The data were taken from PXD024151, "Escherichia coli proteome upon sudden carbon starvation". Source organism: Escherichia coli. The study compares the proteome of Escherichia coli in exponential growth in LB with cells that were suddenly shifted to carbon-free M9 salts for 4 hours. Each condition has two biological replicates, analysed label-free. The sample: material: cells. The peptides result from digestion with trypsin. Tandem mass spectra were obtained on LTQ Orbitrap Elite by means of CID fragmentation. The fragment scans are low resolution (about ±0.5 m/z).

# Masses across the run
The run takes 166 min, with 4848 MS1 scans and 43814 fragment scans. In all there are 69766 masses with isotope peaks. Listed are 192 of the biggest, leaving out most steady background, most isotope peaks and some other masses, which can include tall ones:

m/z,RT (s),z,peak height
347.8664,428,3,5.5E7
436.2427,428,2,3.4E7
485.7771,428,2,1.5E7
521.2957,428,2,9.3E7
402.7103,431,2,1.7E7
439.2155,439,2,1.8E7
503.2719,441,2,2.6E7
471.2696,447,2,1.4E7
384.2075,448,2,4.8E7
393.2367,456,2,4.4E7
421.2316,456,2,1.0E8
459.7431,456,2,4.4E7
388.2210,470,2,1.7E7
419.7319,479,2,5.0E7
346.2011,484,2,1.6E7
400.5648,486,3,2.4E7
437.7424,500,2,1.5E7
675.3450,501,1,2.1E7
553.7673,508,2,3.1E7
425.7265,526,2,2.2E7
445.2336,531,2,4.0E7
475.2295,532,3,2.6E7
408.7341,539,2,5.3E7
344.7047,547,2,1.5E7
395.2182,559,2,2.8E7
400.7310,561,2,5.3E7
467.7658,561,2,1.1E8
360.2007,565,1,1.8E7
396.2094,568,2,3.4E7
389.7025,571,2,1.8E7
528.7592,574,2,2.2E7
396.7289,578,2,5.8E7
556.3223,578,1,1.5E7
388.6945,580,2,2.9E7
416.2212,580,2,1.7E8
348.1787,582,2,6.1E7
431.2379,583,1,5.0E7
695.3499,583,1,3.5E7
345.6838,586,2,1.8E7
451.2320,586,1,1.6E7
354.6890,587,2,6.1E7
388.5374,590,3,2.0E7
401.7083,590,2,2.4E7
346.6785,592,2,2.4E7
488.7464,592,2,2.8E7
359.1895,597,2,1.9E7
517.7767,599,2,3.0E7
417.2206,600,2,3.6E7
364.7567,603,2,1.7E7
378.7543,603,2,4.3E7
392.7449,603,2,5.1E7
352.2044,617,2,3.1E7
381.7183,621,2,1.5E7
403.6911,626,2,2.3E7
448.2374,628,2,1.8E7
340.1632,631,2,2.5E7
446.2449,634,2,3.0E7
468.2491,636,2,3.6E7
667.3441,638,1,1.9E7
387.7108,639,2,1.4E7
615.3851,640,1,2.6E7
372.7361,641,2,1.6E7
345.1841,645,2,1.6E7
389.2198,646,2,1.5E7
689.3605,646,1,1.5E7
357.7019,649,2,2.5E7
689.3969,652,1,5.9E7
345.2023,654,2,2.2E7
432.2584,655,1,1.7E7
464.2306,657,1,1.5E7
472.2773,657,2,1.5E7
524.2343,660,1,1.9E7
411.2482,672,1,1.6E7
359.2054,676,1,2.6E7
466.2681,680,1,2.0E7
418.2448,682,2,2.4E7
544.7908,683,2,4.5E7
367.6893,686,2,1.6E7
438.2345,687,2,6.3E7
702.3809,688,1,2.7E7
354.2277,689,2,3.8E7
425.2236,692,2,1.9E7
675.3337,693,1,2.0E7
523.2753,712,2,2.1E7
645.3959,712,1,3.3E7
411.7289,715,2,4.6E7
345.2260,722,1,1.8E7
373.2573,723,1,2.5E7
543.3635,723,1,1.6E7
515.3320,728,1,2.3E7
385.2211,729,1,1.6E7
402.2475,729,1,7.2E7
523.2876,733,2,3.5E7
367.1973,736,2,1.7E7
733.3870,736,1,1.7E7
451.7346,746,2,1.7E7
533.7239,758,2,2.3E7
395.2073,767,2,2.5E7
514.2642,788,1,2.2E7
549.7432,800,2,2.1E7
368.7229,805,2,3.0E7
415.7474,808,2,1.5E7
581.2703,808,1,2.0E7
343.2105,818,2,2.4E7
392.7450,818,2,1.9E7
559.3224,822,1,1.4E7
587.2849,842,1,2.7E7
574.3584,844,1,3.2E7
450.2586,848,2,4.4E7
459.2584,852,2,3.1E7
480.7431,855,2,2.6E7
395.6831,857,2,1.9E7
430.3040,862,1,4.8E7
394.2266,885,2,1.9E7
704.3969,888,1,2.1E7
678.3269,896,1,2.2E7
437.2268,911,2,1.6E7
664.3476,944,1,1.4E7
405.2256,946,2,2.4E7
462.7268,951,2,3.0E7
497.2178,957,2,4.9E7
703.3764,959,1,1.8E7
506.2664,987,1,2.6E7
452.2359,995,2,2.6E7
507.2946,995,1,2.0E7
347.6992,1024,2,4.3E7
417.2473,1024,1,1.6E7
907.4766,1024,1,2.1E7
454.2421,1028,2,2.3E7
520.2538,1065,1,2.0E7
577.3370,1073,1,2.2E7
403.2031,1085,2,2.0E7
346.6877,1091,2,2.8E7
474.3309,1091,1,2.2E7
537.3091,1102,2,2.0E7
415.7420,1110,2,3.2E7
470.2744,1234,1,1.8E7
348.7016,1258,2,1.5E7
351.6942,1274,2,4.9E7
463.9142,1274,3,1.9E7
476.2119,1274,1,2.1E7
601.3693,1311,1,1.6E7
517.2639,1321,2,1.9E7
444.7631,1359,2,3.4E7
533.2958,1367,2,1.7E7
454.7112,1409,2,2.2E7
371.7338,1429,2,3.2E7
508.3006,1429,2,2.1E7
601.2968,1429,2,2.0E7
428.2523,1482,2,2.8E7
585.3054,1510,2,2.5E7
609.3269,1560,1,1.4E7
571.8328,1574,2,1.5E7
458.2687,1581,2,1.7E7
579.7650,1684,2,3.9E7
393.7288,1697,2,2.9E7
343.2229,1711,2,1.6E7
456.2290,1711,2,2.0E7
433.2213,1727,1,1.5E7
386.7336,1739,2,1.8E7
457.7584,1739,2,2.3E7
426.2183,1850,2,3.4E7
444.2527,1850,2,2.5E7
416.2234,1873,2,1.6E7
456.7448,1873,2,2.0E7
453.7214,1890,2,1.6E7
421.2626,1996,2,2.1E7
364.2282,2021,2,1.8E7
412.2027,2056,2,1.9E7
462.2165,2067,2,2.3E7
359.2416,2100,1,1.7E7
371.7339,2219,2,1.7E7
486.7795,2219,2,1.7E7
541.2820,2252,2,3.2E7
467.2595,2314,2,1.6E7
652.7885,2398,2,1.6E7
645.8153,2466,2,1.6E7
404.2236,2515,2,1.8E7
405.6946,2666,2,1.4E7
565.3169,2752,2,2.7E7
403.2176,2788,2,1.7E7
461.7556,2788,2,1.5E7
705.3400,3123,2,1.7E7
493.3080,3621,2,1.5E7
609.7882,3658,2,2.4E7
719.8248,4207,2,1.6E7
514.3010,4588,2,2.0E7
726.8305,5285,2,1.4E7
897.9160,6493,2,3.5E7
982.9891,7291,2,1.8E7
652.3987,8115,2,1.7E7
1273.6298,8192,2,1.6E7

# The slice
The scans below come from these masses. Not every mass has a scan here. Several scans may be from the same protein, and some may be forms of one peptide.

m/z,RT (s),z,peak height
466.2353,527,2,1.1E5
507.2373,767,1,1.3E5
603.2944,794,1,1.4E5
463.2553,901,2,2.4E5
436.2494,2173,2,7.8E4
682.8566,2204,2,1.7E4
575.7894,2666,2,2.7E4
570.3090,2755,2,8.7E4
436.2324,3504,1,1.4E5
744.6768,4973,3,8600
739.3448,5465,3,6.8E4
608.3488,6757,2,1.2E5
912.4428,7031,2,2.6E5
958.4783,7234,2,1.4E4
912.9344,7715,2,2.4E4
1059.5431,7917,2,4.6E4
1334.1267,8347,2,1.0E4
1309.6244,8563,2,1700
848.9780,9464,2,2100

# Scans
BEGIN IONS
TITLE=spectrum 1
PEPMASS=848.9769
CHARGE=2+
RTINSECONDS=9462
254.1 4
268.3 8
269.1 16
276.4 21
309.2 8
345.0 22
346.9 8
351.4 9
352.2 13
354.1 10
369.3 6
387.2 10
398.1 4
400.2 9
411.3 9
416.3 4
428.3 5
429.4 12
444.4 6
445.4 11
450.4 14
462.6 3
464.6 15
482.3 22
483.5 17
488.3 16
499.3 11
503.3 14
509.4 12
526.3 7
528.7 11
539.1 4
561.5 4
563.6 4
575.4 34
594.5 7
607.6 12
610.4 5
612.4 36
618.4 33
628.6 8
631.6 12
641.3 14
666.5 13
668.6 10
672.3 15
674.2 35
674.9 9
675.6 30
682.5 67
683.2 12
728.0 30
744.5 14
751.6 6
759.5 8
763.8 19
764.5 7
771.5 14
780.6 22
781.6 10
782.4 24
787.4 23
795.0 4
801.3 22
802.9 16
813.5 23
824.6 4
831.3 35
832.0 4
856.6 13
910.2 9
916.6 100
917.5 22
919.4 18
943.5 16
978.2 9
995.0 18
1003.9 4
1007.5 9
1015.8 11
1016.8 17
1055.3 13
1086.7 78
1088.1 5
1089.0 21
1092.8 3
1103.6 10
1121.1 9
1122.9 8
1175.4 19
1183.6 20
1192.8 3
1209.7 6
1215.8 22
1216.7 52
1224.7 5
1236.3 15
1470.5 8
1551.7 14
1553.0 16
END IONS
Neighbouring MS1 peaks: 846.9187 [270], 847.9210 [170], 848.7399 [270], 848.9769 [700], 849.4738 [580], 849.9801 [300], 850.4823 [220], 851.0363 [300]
Ion assignments: 488.3 (y4) | 575.4 (y5 +S) | 787.4 (y7 +IV) | 916.6 (y8 +E) | 1015.8 (y9 +V) | 1086.7 (y10 +A) | 1215.8 (y11 +E) | 354.1 (b3 +(pyro)-QIE) | 482.3 (b4 +K) | 682.5 (b6 +EA) | 1209.7 (b11) | 728.0 (y13-H2O++) | 594.5 (b5-NH3) | 1192.8 (b11-NH3) | 917.5 (y8 isotope)
Interpretation: (pyro)-QIEKEAVEIVSEVLK (near certain)

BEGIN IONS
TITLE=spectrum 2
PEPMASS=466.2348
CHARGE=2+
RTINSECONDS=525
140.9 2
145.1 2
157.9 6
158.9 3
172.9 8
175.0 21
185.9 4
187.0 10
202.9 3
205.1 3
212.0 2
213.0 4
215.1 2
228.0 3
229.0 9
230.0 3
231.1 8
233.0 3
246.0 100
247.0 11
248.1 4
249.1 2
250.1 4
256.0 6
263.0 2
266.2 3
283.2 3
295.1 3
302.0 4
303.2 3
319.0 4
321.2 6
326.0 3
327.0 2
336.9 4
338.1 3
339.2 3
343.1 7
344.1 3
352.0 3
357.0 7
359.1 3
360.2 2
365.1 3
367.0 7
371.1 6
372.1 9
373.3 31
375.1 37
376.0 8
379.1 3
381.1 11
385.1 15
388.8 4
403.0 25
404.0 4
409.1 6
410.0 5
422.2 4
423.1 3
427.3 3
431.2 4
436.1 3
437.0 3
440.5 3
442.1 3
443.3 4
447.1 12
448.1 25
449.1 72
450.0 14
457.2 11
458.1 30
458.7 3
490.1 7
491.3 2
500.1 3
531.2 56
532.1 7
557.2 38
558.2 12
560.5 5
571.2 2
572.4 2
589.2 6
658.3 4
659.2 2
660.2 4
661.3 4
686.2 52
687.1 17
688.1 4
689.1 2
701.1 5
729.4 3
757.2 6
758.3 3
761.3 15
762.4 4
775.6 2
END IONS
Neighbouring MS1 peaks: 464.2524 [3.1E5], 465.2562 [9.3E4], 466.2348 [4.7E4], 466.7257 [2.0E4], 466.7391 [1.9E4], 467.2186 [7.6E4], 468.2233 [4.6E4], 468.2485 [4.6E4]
Ion assignments: 175.0 (y1 +R) | 246.0 (y2 +A) | 375.1 (y3 +E) | 490.1 (y4 +D) | 589.2 (y5 +V) | 373.3 (y6++ +R) | 187.0 (b2 +AD) | 343.1 (b3 +R) | 442.1 (b4 +V) | 557.2 (b5 +D) | 686.2 (b6 +E) | 757.2 (b7 +A) | 228.0 (y2-H2O) | 229.0 (y2-NH3) | 571.2 (y5-H2O) | 457.2 (parent-H2O++) | 458.1 (parent-NH3++) | 376.0 (y3 isotope) | 491.3 (y4 isotope) | 558.2 (b5 isotope) | 687.1 (b6 isotope) | 758.3 (b7 isotope)
Interpretation: ADRVDEAR (near certain)

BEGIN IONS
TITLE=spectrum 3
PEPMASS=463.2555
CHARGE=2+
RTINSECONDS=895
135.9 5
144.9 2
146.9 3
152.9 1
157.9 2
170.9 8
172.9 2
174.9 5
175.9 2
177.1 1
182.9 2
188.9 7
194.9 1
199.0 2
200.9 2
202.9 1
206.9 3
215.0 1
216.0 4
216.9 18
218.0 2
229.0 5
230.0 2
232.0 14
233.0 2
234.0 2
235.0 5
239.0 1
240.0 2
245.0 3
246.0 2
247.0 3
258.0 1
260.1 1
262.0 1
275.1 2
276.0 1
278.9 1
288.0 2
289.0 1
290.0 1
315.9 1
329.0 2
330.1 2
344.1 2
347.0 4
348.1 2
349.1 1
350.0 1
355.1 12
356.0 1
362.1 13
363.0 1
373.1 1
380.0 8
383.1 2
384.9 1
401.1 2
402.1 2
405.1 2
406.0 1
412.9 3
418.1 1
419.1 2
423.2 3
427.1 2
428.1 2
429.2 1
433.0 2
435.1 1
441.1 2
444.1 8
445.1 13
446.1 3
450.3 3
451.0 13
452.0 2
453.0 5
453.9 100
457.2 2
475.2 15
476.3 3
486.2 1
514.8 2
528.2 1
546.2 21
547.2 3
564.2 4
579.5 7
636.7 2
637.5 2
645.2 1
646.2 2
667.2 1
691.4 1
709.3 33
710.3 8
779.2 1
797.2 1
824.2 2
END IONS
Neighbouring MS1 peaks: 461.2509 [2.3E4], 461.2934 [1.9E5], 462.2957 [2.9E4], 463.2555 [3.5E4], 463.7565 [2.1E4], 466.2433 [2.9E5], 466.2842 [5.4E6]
Ion assignments: 146.9 (y1 +K) | 275.1 (y2 +K) | 362.1 (y3 +S) | 475.2 (y4 +I) | 546.2 (y5 +A) | 709.3 (y6 +Y) | 355.1 (y6++) | 824.2 (y7 +D) | 216.9 (b2 +TD) | 380.0 (b3 +Y) | 451.0 (b4 +A) | 564.2 (b5 +I) | 433.0 (b4-H2O) | 188.9 (a2) | 453.9 (parent-H2O++) | 135.9 (immonium Y) | 363.0 (y3 isotope) | 452.0 (b4 isotope) | 476.3 (y4 isotope) | 547.2 (y5 isotope) | 710.3 (y6 isotope)
Interpretation: TDYAISKK (near certain)

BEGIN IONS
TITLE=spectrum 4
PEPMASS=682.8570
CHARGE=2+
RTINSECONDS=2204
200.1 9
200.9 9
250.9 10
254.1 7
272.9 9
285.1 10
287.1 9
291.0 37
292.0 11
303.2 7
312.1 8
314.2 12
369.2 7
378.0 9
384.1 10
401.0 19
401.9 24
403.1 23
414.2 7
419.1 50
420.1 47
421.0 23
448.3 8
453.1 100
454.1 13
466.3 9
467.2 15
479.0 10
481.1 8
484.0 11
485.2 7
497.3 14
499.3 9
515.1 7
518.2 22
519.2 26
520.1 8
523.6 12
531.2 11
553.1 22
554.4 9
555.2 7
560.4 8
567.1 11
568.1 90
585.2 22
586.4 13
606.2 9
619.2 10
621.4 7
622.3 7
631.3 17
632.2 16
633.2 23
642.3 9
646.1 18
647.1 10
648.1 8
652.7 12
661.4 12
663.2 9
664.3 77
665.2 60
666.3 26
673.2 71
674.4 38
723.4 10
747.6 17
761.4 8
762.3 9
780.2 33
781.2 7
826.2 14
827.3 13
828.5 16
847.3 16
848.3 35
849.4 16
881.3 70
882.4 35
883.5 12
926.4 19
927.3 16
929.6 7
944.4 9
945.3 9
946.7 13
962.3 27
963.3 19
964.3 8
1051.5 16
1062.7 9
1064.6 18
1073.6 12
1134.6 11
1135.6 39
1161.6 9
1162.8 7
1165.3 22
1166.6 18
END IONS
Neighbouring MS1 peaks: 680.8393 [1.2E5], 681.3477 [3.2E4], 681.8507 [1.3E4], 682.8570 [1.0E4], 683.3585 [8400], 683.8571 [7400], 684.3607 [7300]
Ion assignments: 303.2 (y3 +VGK) | 723.4 (y6 +PC(cam)Y) | 780.2 (y7 +G) | 881.3 (y8 +T) | 1051.5 (y10 +GI) | 1165.3 (y11 +N) | 200.1 (b2 +AK) | 314.2 (b3 +N) | 484.0 (b5 +GI) | 585.2 (b6 +T) | 642.3 (b7 +G) | 1161.6 (b11) | 285.1 (y3-H2O) | 467.2 (b5-NH3) | 466.3 (y4 or b5-H2O) | 781.2 (y7 isotope) | 882.4 (y8 isotope) | 1162.8 (b11 isotope)
Interpretation: AKNGITGPC(cam)YVGK (near certain)

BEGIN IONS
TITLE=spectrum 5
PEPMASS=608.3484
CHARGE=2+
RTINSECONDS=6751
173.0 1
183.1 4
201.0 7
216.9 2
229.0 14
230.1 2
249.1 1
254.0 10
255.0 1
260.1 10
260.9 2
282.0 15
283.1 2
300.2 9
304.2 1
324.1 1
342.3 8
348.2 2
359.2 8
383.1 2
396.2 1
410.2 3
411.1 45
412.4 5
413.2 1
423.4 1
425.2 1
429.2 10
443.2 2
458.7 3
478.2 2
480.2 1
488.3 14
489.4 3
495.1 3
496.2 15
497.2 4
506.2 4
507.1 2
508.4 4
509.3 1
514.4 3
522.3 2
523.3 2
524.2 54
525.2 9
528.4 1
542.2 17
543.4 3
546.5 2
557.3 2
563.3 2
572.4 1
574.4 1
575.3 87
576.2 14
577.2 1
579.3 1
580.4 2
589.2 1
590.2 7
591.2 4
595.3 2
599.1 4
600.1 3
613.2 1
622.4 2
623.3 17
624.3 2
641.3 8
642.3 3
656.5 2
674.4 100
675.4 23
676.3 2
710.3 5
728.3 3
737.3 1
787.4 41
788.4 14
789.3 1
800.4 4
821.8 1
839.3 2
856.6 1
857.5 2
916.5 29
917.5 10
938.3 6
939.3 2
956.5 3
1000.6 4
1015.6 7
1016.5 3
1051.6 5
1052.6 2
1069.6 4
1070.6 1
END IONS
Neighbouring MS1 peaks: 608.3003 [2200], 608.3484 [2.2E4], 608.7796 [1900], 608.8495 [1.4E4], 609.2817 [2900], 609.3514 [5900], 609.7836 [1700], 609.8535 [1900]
Relative to scan 1, this peptide measures about 481.26 Da lighter. Shared peaks include that scan's y4, y5, y7, y8 and y9. Moved by the same mass: that scan's b6 to 201.0 (b2 here), b11 to 728.3 (b7 here).
Ion assignments: 260.1 (y2 +LK) | 359.2 (y3 +V) | 488.3 (y4 +E) | 575.3 (y5 +S) | 674.4 (y6 +V) | 787.4 (y7 +I) | 916.5 (y8 +E) | 458.7 (y8++) | 1015.6 (y9 +V) | 508.4 (y9++) | 201.0 (b2 +EA) | 300.2 (b3 +V) | 429.2 (b4 +E) | 542.2 (b5 +I) | 641.3 (b6 +V) | 728.3 (b7 +S) | 956.5 (b9 +EV) | 342.3 (y3-NH3) | 183.1 (b2-H2O) | 282.0 (b3-H2O) | 411.1 (b4-H2O) | 524.2 (b5-H2O) | 623.3 (b6-H2O) | 710.3 (b7-H2O) | 938.3 (b9-H2O) | 1051.6 (b10-H2O) | 489.4 (y4 isotope) | 525.2 (b5-H2O isotope) | 543.4 (b5 isotope) | 576.2 (y5 isotope) | 624.3 (b6-H2O isotope) | 642.3 (b6 isotope) | 675.4 (y6 isotope) | 788.4 (y7 isotope) | 917.5 (y8 isotope) | 939.3 (b9-H2O isotope) | 1016.5 (y9 isotope) | 1052.6 (b10-H2O isotope)
Interpretation: EAVEIVSEVLK (near certain)

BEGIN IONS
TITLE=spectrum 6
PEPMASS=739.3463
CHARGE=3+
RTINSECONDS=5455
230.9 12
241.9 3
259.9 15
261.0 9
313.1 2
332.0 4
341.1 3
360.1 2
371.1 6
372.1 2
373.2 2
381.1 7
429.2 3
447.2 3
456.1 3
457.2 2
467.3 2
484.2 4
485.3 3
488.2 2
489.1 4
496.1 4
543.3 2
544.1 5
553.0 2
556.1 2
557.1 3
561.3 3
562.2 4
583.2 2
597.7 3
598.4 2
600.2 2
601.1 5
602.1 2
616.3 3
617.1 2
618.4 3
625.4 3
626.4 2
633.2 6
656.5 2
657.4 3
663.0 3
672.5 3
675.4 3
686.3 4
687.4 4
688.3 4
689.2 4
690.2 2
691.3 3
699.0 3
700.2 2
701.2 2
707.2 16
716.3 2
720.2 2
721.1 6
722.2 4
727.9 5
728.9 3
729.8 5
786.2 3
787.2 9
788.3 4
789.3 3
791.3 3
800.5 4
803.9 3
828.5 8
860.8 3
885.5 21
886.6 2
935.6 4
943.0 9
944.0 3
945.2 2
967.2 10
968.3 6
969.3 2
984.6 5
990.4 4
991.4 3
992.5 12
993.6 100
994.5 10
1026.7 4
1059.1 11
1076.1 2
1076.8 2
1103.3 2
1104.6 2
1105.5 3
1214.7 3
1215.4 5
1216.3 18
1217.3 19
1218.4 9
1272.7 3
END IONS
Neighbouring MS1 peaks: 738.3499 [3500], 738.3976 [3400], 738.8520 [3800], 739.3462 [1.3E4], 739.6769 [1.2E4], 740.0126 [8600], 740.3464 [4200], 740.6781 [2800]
Ion assignments: 381.1 (y3 +AYK) | 496.1 (y4 +D) | 967.2 (y9) | 707.2 (y13++) | 828.5 (y15++ +GW) | 885.5 (y16++ +N) | 943.0 (y17++ +D) | 993.6 (y18++ +T) | 1059.1 (y19++ +M) | 230.9 (b2 +VM) | 332.0 (b3 +T) | 787.2 (b7-NH3 or b15-H2O++) | 968.3 (y9 isotope)
Interpretation: VMTDNGWFAARPSGTEDAYK (near certain)

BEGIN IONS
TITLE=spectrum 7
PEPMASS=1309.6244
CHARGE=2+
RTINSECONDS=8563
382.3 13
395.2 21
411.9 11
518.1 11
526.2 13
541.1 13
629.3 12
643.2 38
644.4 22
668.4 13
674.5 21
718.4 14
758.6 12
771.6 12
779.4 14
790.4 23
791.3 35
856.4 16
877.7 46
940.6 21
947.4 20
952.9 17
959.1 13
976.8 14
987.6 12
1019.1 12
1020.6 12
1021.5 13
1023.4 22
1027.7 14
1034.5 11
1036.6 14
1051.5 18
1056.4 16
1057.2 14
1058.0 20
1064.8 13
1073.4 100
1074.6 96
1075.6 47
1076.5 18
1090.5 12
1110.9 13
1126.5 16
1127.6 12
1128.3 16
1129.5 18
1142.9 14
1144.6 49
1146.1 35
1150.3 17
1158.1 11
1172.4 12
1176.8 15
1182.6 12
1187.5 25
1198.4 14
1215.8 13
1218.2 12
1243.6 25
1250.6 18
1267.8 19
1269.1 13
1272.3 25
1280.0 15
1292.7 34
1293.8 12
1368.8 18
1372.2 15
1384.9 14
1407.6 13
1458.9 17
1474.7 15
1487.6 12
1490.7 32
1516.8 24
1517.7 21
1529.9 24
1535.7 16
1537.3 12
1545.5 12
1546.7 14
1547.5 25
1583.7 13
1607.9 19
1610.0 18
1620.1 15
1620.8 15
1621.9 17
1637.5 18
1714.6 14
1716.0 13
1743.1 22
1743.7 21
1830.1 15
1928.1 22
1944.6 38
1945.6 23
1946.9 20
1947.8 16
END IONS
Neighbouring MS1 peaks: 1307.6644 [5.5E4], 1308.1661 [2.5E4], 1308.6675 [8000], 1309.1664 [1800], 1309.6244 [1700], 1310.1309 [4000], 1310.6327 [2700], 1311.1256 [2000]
Ion assignments: 790.4 (y7) | 877.7 (y8 +S) | 1073.4 (y10 +PV) | 1144.6 (y11 +A) | 1490.7 (y13 +WC(cam)) | 1944.6 (y17) | 674.5 (b6) | 1474.7 (b12) | 1545.5 (b13 +A) | 1126.5 (y11-H2O) | 395.2 (b4-NH3) | 1127.6 (y11-H2O isotope) | 1945.6 (y17 isotope)
Interpretation: NLLADFPVEEWC(cam)APVSGPEQGFR (very likely)

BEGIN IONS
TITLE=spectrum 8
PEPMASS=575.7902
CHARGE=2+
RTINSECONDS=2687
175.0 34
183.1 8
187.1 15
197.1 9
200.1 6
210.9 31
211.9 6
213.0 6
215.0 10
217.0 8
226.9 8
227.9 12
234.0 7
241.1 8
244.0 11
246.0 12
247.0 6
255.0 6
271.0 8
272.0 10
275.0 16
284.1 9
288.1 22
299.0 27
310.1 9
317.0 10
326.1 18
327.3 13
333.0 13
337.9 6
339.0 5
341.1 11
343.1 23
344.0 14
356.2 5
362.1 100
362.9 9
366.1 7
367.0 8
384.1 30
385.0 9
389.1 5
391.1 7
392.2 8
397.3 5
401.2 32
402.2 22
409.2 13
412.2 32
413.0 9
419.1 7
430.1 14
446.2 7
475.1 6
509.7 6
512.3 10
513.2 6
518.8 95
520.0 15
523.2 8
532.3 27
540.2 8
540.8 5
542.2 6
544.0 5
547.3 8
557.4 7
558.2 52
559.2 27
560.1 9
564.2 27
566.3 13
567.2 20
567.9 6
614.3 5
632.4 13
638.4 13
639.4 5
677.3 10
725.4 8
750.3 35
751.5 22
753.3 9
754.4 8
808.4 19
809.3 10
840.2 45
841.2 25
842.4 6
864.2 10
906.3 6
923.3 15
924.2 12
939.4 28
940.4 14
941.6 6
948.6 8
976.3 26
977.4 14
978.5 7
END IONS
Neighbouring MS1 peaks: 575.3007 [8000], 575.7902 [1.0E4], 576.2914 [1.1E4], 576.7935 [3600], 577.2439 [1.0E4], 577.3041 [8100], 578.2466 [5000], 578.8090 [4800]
Ion assignments: 175.0 (y1 +R) | 401.2 (y3 +PE) | 564.2 (y4 +Y) | 677.3 (y5 +L) | 808.4 (y6 +M) | 923.3 (y7 +D) | 540.2 (y8++ +R) | 343.1 (b3 +ARD) | 750.3 (b6 +MLY) | 976.3 (b8 +PE) | 384.1 (y3-NH3) | 906.3 (y7-NH3) | 326.1 (b3-NH3) | 200.1 (a2) | 385.0 (y3-NH3 isotope) | 751.5 (b6 isotope) | 809.3 (y6 isotope) | 977.4 (b8 isotope)
Interpretation: ARDMLYPER (near certain)

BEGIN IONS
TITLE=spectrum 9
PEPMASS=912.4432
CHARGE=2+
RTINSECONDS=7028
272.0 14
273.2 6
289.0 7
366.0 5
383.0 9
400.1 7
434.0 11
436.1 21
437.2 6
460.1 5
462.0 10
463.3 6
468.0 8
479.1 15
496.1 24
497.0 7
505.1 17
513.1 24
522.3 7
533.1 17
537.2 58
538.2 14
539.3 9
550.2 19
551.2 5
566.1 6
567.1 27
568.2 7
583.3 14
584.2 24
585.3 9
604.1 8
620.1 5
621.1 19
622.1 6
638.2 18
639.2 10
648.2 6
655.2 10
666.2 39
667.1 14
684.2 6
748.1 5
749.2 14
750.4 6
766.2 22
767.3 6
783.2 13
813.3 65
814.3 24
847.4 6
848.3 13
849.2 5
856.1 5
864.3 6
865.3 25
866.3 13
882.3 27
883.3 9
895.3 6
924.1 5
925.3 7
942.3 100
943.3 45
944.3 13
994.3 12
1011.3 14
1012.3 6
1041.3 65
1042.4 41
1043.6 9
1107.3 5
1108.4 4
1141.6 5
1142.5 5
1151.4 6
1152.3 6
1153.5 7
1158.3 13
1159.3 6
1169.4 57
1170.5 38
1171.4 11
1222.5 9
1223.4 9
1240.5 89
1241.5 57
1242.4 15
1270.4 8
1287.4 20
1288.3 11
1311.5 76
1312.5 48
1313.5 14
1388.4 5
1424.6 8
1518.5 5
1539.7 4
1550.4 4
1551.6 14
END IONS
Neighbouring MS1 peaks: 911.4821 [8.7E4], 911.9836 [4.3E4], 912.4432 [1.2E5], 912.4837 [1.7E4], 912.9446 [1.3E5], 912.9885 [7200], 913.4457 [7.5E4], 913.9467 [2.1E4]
Ion assignments: 289.0 (y2 +NR) | 436.1 (y3 +F) | 537.2 (y4 +T) | 666.2 (y5 +E) | 813.3 (y6 +F) | 942.3 (y7 +E) | 1041.3 (y8 +V) | 1169.4 (y9 +Q) | 1240.5 (y10 +A) | 1311.5 (y11 +A) | 1424.6 (y12 +L) | 400.1 (b4) | 513.1 (b5 +L) | 584.2 (b6 +A) | 655.2 (b7 +A) | 783.2 (b8 +Q) | 882.3 (b9 +V) | 1011.3 (b10 +E) | 1158.3 (b11 +F) | 1287.4 (b12 +E) | 1388.4 (b13 +T) | 272.0 (y2-NH3) | 648.2 (y5-H2O) | 925.3 (y7-NH3) | 1151.4 (y9-H2O) | 1152.3 (y9-NH3) | 1222.5 (y10-H2O) | 1223.4 (y10-NH3) | 383.0 (b4-NH3) | 496.1 (b5-NH3) | 566.1 (b6-H2O) | 567.1 (b6-NH3) | 638.2 (b7-NH3) | 766.2 (b8-NH3) | 864.3 (b9-H2O) | 865.3 (b9-NH3) | 994.3 (b10-NH3) | 1270.4 (b12-NH3) | 437.2 (y3 isotope) | 497.0 (b5-NH3 isotope) | 538.2 (y4 isotope) | 568.2 (b6-NH3 isotope) | 667.1 (y5 isotope) | 767.3 (b8-NH3 isotope) | 814.3 (y6 isotope) | 866.3 (b9-NH3 isotope) | 883.3 (b9 isotope) | 943.3 (y7 isotope) | 1012.3 (b10 isotope) | 1042.4 (y8 isotope) | 1159.3 (b11 isotope) | 1170.5 (y9 isotope) | 1241.5 (y10 isotope) | 1288.3 (b12 isotope) | 1312.5 (y11 isotope)
Interpretation: NGNNLAAQVEFETFNR (near certain)

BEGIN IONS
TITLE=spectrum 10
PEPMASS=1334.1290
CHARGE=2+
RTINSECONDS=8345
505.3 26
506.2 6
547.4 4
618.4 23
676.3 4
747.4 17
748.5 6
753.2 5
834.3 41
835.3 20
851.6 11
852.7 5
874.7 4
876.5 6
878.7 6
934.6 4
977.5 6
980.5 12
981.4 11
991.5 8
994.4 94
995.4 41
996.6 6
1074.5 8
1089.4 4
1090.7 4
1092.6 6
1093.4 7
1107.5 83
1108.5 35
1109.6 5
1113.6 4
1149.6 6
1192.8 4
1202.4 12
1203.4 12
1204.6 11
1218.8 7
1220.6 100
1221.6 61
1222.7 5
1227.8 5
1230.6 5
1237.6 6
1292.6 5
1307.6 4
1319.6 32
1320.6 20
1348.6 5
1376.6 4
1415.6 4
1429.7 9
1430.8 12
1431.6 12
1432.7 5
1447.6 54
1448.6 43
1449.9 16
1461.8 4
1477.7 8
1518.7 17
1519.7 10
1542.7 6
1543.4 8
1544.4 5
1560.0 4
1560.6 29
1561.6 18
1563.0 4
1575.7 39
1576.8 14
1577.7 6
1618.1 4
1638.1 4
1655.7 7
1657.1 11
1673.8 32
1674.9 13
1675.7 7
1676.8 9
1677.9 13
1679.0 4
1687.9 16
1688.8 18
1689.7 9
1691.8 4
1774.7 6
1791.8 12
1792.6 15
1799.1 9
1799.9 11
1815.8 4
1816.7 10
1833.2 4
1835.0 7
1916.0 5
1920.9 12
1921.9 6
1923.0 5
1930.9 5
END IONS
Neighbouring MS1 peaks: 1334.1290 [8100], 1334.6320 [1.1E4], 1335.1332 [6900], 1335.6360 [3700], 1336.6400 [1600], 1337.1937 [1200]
Ion assignments: 505.3 (y5) | 834.3 (y8 +SEI) | 994.4 (y9 +C(cam)) | 1107.5 (y10 +L) | 1319.6 (y12 +VL) | 1518.7 (y14 +AQ) | 1575.7 (y15 +G) | 1676.8 (y16 +T) | 1791.8 (y17 +D) | 1227.8 (y22++) | 547.4 (b5) | 876.5 (b8 +AEE) | 991.5 (b9 +D) | 1092.6 (b10 +T) | 1149.6 (b11 +G) | 1348.6 (b13 +AQ) | 1560.6 (b15 +VL) | 1673.8 (b16 +L) | 977.5 (y9-NH3) | 1089.4 (y10-H2O) | 1074.5 (b10-H2O) | 1542.7 (b15-H2O) | 1655.7 (b16-H2O) | 1815.8 (b17-H2O) | 1816.7 (b17-NH3) | 618.4 (y6 or b6) | 747.4 (y7 or b7) | 1202.4 (b12-H2O or y11-H2O) | 1220.6 (y11 or b12) | 1429.7 (b14-H2O or y13-H2O) | 1430.8 (y13-NH3 or b14-NH3) | 1447.6 (y13 or b14) | 1920.9 (y18 or b18) | 506.2 (y5 isotope) | 835.3 (y8 isotope) | 995.4 (y9 isotope) | 1108.5 (y10 isotope) | 1320.6 (y12 isotope) | 1519.7 (y14 isotope) | 1561.6 (b15 isotope) | 1576.8 (y15 isotope) | 1674.9 (b16 isotope) | 1792.6 (y17 isotope)
Interpretation: AAAWFAEEDTGAQVLLC(cam)SEIGSEGR (near certain)

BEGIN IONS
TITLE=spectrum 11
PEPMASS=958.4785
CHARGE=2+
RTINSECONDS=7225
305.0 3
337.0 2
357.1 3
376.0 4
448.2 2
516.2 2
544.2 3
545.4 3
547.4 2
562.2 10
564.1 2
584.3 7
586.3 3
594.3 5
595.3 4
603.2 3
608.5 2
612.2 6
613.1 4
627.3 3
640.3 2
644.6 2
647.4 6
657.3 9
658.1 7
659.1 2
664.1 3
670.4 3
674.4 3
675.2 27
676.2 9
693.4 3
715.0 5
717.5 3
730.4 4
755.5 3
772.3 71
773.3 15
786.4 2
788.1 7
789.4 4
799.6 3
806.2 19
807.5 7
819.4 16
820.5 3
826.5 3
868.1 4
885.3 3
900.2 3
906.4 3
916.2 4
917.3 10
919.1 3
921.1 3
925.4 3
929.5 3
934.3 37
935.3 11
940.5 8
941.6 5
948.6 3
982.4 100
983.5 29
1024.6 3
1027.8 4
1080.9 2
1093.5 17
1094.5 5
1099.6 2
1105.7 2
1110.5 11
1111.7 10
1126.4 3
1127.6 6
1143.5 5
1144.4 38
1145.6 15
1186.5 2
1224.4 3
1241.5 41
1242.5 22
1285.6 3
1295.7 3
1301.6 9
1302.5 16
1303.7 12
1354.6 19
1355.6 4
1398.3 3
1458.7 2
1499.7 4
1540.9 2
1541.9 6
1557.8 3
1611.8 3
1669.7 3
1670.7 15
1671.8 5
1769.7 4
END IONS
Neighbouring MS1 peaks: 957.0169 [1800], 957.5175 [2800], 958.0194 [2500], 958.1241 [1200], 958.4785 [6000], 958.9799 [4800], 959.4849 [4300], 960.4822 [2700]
Ion assignments: 305.0 (y3 +SAK) | 772.3 (y7) | 885.3 (y8 +I) | 982.4 (y9 +P) | 1110.5 (y10 +Q) | 1354.6 (y12 +IM) | 376.0 (b3 +SC(cam)Q) | 562.2 (b4 +W) | 806.2 (b6 +IM) | 934.3 (b7 +Q) | 1144.4 (b9 +PI) | 1611.8 (b13) | 1769.7 (b15 +SA) | 1093.5 (y10-NH3) | 544.2 (b4-H2O) | 788.1 (b6-H2O) | 916.2 (b7-H2O) | 917.3 (b7-NH3) | 1126.4 (b9-H2O) | 1670.7 (a14) | 657.3 (y6-H2O or b5-H2O) | 675.2 (y6 or b5) | 1241.5 (y11 or b10) | 773.3 (y7 isotope) | 935.3 (b7 isotope) | 983.5 (y9 isotope) | 1094.5 (y10-NH3 isotope) | 1355.6 (y12 isotope)
Interpretation: SC(cam)QWIMQPIPEQLSAK (near certain)

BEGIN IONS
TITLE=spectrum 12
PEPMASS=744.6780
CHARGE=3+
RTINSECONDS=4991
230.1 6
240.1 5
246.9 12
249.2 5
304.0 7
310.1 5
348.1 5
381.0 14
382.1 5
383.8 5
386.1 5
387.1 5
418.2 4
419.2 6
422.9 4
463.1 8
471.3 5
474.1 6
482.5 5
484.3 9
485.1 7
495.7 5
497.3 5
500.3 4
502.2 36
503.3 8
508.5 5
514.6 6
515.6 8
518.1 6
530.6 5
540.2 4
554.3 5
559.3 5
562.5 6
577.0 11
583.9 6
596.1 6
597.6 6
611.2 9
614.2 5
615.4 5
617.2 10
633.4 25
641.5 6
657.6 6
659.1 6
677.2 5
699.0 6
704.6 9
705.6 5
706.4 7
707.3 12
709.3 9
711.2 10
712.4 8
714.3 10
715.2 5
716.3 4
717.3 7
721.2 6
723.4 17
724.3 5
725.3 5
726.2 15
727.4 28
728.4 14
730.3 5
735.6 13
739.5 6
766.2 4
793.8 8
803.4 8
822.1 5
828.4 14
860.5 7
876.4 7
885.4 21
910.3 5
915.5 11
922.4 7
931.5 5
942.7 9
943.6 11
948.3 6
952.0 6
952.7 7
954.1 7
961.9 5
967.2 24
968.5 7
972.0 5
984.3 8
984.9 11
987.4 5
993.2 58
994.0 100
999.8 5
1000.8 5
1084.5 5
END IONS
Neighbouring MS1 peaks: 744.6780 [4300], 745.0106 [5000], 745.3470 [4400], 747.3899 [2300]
Against scan 6, the neutral mass is about 16.00 Da heavier. Shared peaks include scan 6's y3, y13++, y15++, y16++, y17++ and y18++. Moved by the same mass: scan 6's b2 to 246.9.
Ion assignments: 381.0 (y3 +AYK) | 726.2 (y6 +TED) | 597.6 (y11++) | 707.3 (y13++ +FA) | 828.4 (y15++ +GW) | 885.4 (y16++ +N) | 942.7 (y17++ +D) | 993.2 (y18++ +T) | 246.9 (b2 +VM(ox)) | 463.1 (b4 +TD) | 577.0 (b5 +N) | 484.3 (y9++ or b8++) | 633.4 (y12++ or b11++) | 967.2 (b8 or y9) | 382.1 (y3 isotope)
Interpretation: VM(ox)TDNGWFAARPSGTEDAYK (near certain)

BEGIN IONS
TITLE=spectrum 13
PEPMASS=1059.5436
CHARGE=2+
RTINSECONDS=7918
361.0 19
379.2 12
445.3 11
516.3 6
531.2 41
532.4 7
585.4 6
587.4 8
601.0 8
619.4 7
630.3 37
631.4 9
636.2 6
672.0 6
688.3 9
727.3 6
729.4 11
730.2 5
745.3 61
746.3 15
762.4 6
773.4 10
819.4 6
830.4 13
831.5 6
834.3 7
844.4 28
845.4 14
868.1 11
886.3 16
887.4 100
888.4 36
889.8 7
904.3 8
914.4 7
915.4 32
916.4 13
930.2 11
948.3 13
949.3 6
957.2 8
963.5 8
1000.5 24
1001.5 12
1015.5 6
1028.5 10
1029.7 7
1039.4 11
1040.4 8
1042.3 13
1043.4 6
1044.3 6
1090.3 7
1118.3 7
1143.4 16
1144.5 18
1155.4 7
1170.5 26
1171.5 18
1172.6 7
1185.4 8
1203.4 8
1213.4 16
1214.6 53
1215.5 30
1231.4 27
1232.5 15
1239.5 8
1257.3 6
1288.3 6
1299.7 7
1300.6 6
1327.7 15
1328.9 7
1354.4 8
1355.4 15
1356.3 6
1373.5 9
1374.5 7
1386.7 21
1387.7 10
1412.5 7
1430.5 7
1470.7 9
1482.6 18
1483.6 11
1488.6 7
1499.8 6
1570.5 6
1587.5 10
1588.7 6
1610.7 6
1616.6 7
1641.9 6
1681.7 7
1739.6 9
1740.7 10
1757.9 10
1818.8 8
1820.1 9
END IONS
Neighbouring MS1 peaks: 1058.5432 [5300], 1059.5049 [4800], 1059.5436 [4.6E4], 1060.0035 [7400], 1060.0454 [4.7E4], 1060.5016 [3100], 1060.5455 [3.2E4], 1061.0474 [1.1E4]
Ion assignments: 361.0 (y3 +DAR) | 531.2 (y5 +AV) | 630.3 (y6 +V) | 729.4 (y7 +V) | 830.4 (y8 +T) | 887.4 (y9 +G) | 1000.5 (y10 +L) | 1170.5 (y12 +LG) | 1299.7 (y13 +E) | 1386.7 (y14 +S) | 1616.6 (y16 +TE) | 1818.8 (y18 +SD) | 819.4 (b7) | 948.3 (b8 +E) | 1118.3 (b10 +LG) | 1231.4 (b11 +L) | 1488.6 (b14 +GTV) | 1757.9 (b17 +VAV) | 1039.4 (y11-H2O) | 930.2 (b8-H2O) | 1213.4 (b11-H2O) | 1470.7 (b14-H2O) | 532.4 (y5 isotope) | 631.4 (y6 isotope) | 730.2 (y7 isotope) | 831.5 (y8 isotope) | 888.4 (y9 isotope) | 949.3 (b8 isotope) | 1001.5 (y10 isotope) | 1040.4 (y11-H2O isotope) | 1171.5 (y12 isotope) | 1232.5 (b11 isotope) | 1300.6 (y13 isotope) | 1387.7 (y14 isotope)
Interpretation: WISDTESELGLGTVVAVDAR (near certain)

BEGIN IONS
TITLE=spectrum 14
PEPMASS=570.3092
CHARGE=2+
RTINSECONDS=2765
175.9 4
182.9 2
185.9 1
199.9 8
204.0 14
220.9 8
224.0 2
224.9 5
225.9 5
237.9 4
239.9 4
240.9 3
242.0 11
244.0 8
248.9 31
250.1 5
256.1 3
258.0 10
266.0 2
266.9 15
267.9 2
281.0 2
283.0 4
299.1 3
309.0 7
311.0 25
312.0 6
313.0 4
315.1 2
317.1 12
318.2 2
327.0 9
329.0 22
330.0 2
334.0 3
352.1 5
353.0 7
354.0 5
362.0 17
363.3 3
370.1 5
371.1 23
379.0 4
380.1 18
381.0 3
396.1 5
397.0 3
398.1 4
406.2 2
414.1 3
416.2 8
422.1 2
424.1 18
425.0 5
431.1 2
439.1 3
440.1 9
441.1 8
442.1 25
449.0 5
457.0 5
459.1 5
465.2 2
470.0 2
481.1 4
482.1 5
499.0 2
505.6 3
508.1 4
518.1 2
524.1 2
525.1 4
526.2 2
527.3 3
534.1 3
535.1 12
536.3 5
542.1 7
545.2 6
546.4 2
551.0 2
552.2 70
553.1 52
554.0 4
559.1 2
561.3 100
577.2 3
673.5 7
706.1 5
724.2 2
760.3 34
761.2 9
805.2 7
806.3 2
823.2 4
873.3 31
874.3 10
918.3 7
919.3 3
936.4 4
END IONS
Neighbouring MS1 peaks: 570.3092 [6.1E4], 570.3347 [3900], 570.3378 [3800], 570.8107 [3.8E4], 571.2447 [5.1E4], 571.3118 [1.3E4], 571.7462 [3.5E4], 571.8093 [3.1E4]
Ion assignments: 204.0 (y2 +GK) | 317.1 (y3 +L) | 416.2 (y4 +V) | 545.2 (y5 +E) | 760.3 (y7 +SQ) | 873.3 (y8 +L) | 266.9 (b2 +EH) | 380.1 (b3 +L) | 724.2 (b6 +SQE) | 823.2 (b7 +V) | 936.4 (b8 +L) | 299.1 (y3-H2O) | 248.9 (b2-H2O) | 362.0 (b3-H2O) | 449.0 (b4-H2O) | 577.2 (b5-H2O) | 706.1 (b6-H2O) | 805.2 (b7-H2O) | 918.3 (b8-H2O) | 352.1 (a3) | 439.1 (a4) | 561.3 (parent-H2O++) | 381.0 (b3 isotope) | 546.4 (y5 isotope) | 761.2 (y7 isotope) | 874.3 (y8 isotope)
Interpretation: EHLSQEVLGK (near certain)

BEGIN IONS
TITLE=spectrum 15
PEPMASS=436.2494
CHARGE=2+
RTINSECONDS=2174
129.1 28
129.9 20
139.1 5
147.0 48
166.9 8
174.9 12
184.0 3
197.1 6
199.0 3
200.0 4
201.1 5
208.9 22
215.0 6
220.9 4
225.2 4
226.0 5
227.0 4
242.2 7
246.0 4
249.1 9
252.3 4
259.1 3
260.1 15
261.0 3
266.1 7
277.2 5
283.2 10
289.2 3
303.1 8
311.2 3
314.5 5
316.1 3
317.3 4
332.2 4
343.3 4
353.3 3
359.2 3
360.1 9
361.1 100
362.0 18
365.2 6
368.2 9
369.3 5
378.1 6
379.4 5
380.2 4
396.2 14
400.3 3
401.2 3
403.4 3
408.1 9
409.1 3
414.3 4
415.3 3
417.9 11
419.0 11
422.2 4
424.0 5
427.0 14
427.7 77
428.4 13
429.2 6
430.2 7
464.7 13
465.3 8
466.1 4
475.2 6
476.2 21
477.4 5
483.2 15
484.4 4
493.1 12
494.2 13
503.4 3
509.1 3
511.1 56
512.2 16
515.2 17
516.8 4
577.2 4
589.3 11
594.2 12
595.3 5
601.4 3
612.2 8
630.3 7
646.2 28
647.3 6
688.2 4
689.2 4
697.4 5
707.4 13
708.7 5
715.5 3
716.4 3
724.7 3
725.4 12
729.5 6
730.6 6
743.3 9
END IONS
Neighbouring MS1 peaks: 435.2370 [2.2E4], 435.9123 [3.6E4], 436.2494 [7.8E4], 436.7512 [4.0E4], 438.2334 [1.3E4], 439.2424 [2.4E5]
Ion assignments: 147.0 (y1 +K) | 260.1 (y2 +L) | 361.1 (y3 +T) | 476.2 (y4 +D) | 589.3 (y5 +I) | 646.2 (y6 +G) | 743.3 (y7 +N(-nh3)) | 226.0 (b2 +KN(-nh3)) | 283.2 (b3 +G) | 396.2 (b4 +I) | 511.1 (b5 +D) | 612.2 (b6 +T) | 725.4 (b7 +L) | 208.9 (b2-NH3) | 266.1 (b3-NH3) | 378.1 (b4-H2O) | 493.1 (b5-H2O) | 494.2 (b5-NH3) | 594.2 (b6-H2O) | 707.4 (b7-H2O) | 483.2 (a5) | 427.0 (parent-H2O++) | 362.0 (y3 isotope) | 512.2 (b5 isotope) | 595.3 (b6-H2O isotope) | 647.3 (y6 isotope)
Interpretation: KN(-nh3)GIDTLK (likely)

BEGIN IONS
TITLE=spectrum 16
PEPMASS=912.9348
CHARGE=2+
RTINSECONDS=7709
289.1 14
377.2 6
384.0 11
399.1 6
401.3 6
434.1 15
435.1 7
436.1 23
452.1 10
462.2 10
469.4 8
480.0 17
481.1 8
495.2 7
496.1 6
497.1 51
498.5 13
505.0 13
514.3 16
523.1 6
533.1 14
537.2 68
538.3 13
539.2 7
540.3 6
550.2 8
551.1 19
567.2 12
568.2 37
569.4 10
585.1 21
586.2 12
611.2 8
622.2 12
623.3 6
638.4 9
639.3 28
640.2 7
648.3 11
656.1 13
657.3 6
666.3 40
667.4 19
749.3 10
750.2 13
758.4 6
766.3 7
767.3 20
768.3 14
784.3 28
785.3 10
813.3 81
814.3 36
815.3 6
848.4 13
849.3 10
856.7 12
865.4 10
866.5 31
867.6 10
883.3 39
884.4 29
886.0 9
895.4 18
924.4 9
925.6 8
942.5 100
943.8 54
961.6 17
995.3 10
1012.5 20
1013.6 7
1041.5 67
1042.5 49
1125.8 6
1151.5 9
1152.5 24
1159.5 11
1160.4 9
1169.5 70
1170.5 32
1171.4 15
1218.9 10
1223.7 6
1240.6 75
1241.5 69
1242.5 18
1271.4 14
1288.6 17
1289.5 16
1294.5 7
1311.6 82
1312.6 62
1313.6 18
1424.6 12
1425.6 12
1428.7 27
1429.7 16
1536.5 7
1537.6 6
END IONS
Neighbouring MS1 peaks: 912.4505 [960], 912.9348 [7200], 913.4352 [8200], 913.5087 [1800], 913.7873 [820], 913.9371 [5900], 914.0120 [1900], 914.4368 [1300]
Against scan 9, this peptide measures about 0.98 Da heavier. The peaks in common include scan 9's y5, y6, y7, y8, y9, y10, y11 and y12.
Ion assignments: 289.1 (y2 +NR) | 436.1 (y3 +F) | 537.2 (y4 +T) | 666.3 (y5 +E) | 813.3 (y6 +F) | 942.5 (y7 +E) | 1041.5 (y8 +V) | 1169.5 (y9 +Q) | 1240.6 (y10 +A) | 1311.6 (y11 +A) | 1424.6 (y12 +L) | 514.3 (b5) | 585.1 (b6 +A) | 656.1 (b7 +A) | 784.3 (b8 +Q) | 883.3 (b9 +V) | 1012.5 (b10 +E) | 1159.5 (b11 +F) | 1288.6 (b12 +E) | 1536.5 (b14 +TF) | 648.3 (y5-H2O) | 1151.5 (y9-H2O) | 1152.5 (y9-NH3) | 1294.5 (y11-NH3) | 384.0 (b4-NH3) | 497.1 (b5-NH3) | 567.2 (b6-H2O) | 568.2 (b6-NH3) | 639.3 (b7-NH3) | 766.3 (b8-H2O) | 767.3 (b8-NH3) | 865.4 (b9-H2O) | 995.3 (b10-NH3) | 1271.4 (b12-NH3) | 538.3 (y4 isotope) | 569.4 (b6-NH3 isotope) | 640.2 (b7-NH3 isotope) | 657.3 (b7 isotope) | 667.4 (y5 isotope) | 785.3 (b8 isotope) | 814.3 (y6 isotope) | 884.4 (b9 isotope) | 1013.6 (b10 isotope) | 1042.5 (y8 isotope) | 1160.4 (b11 isotope) | 1170.5 (y9 isotope) | 1241.5 (y10 isotope) | 1289.5 (b12 isotope) | 1312.6 (y11 isotope) | 1425.6 (y12 isotope) | 1537.6 (b14 isotope)
Interpretation: N(deam)GNNLAAQVEFETFNR (likely); else NGN(deam)NLAAQVEFETFNR (long shot); else NGNN(deam)LAAQVEFETFNR (long shot)
These differ only in where the modification sits.

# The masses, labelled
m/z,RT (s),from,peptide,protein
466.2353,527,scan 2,ADRVDEAR,selB
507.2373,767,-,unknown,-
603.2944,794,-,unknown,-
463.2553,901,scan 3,TDYAISKK,fliL
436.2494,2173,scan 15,KN(-nh3)GIDTLK (uncertain),"cpxR, if the peptide is right"
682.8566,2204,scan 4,AKNGITGPC(cam)YVGK,pgm
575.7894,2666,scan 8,ARDMLYPER,rapA
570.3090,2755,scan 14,EHLSQEVLGK,cpxR
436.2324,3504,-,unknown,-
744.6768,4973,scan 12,VM(ox)TDNGWFAARPSGTEDAYK,pgm
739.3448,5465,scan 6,VMTDNGWFAARPSGTEDAYK,pgm
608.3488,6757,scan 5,EAVEIVSEVLK,pgm
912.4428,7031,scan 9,NGNNLAAQVEFETFNR,rapA
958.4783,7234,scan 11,SC(cam)QWIMQPIPEQLSAK,rlmC
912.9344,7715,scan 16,N(deam)GNNLAAQVEFETFNR (site uncertain),rapA
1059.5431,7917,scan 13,WISDTESELGLGTVVAVDAR,rapA
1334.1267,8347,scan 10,AAAWFAEEDTGAQVLLC(cam)SEIGSEGR,rapA
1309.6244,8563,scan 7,NLLADFPVEEWC(cam)APVSGPEQGFR,rlmC
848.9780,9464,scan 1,(pyro)-QIEKEAVEIVSEVLK,pgm

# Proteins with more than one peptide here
- Scans 1, 4, 5, 6 and 12: 4 peptides of Phosphoglucomutase (pgm, P36938). These scans cover residues 73-85, 497-516 and 530-544 of its 546 residues.
- Scans 7 and 11: 2 peptides of 23S rRNA (uracil(747)-C(5))-methyltransferase RlmC (rlmC, P75817). These scans cover residues 13-28 and 34-56 of its 375 residues.
- Scans 8, 9, 10, 13 and 16: 4 peptides of RNA polymerase-associated protein RapA (rapA, P60241). These scans cover residues 9-28, 464-472, 546-570 and 848-863 of its 968 residues.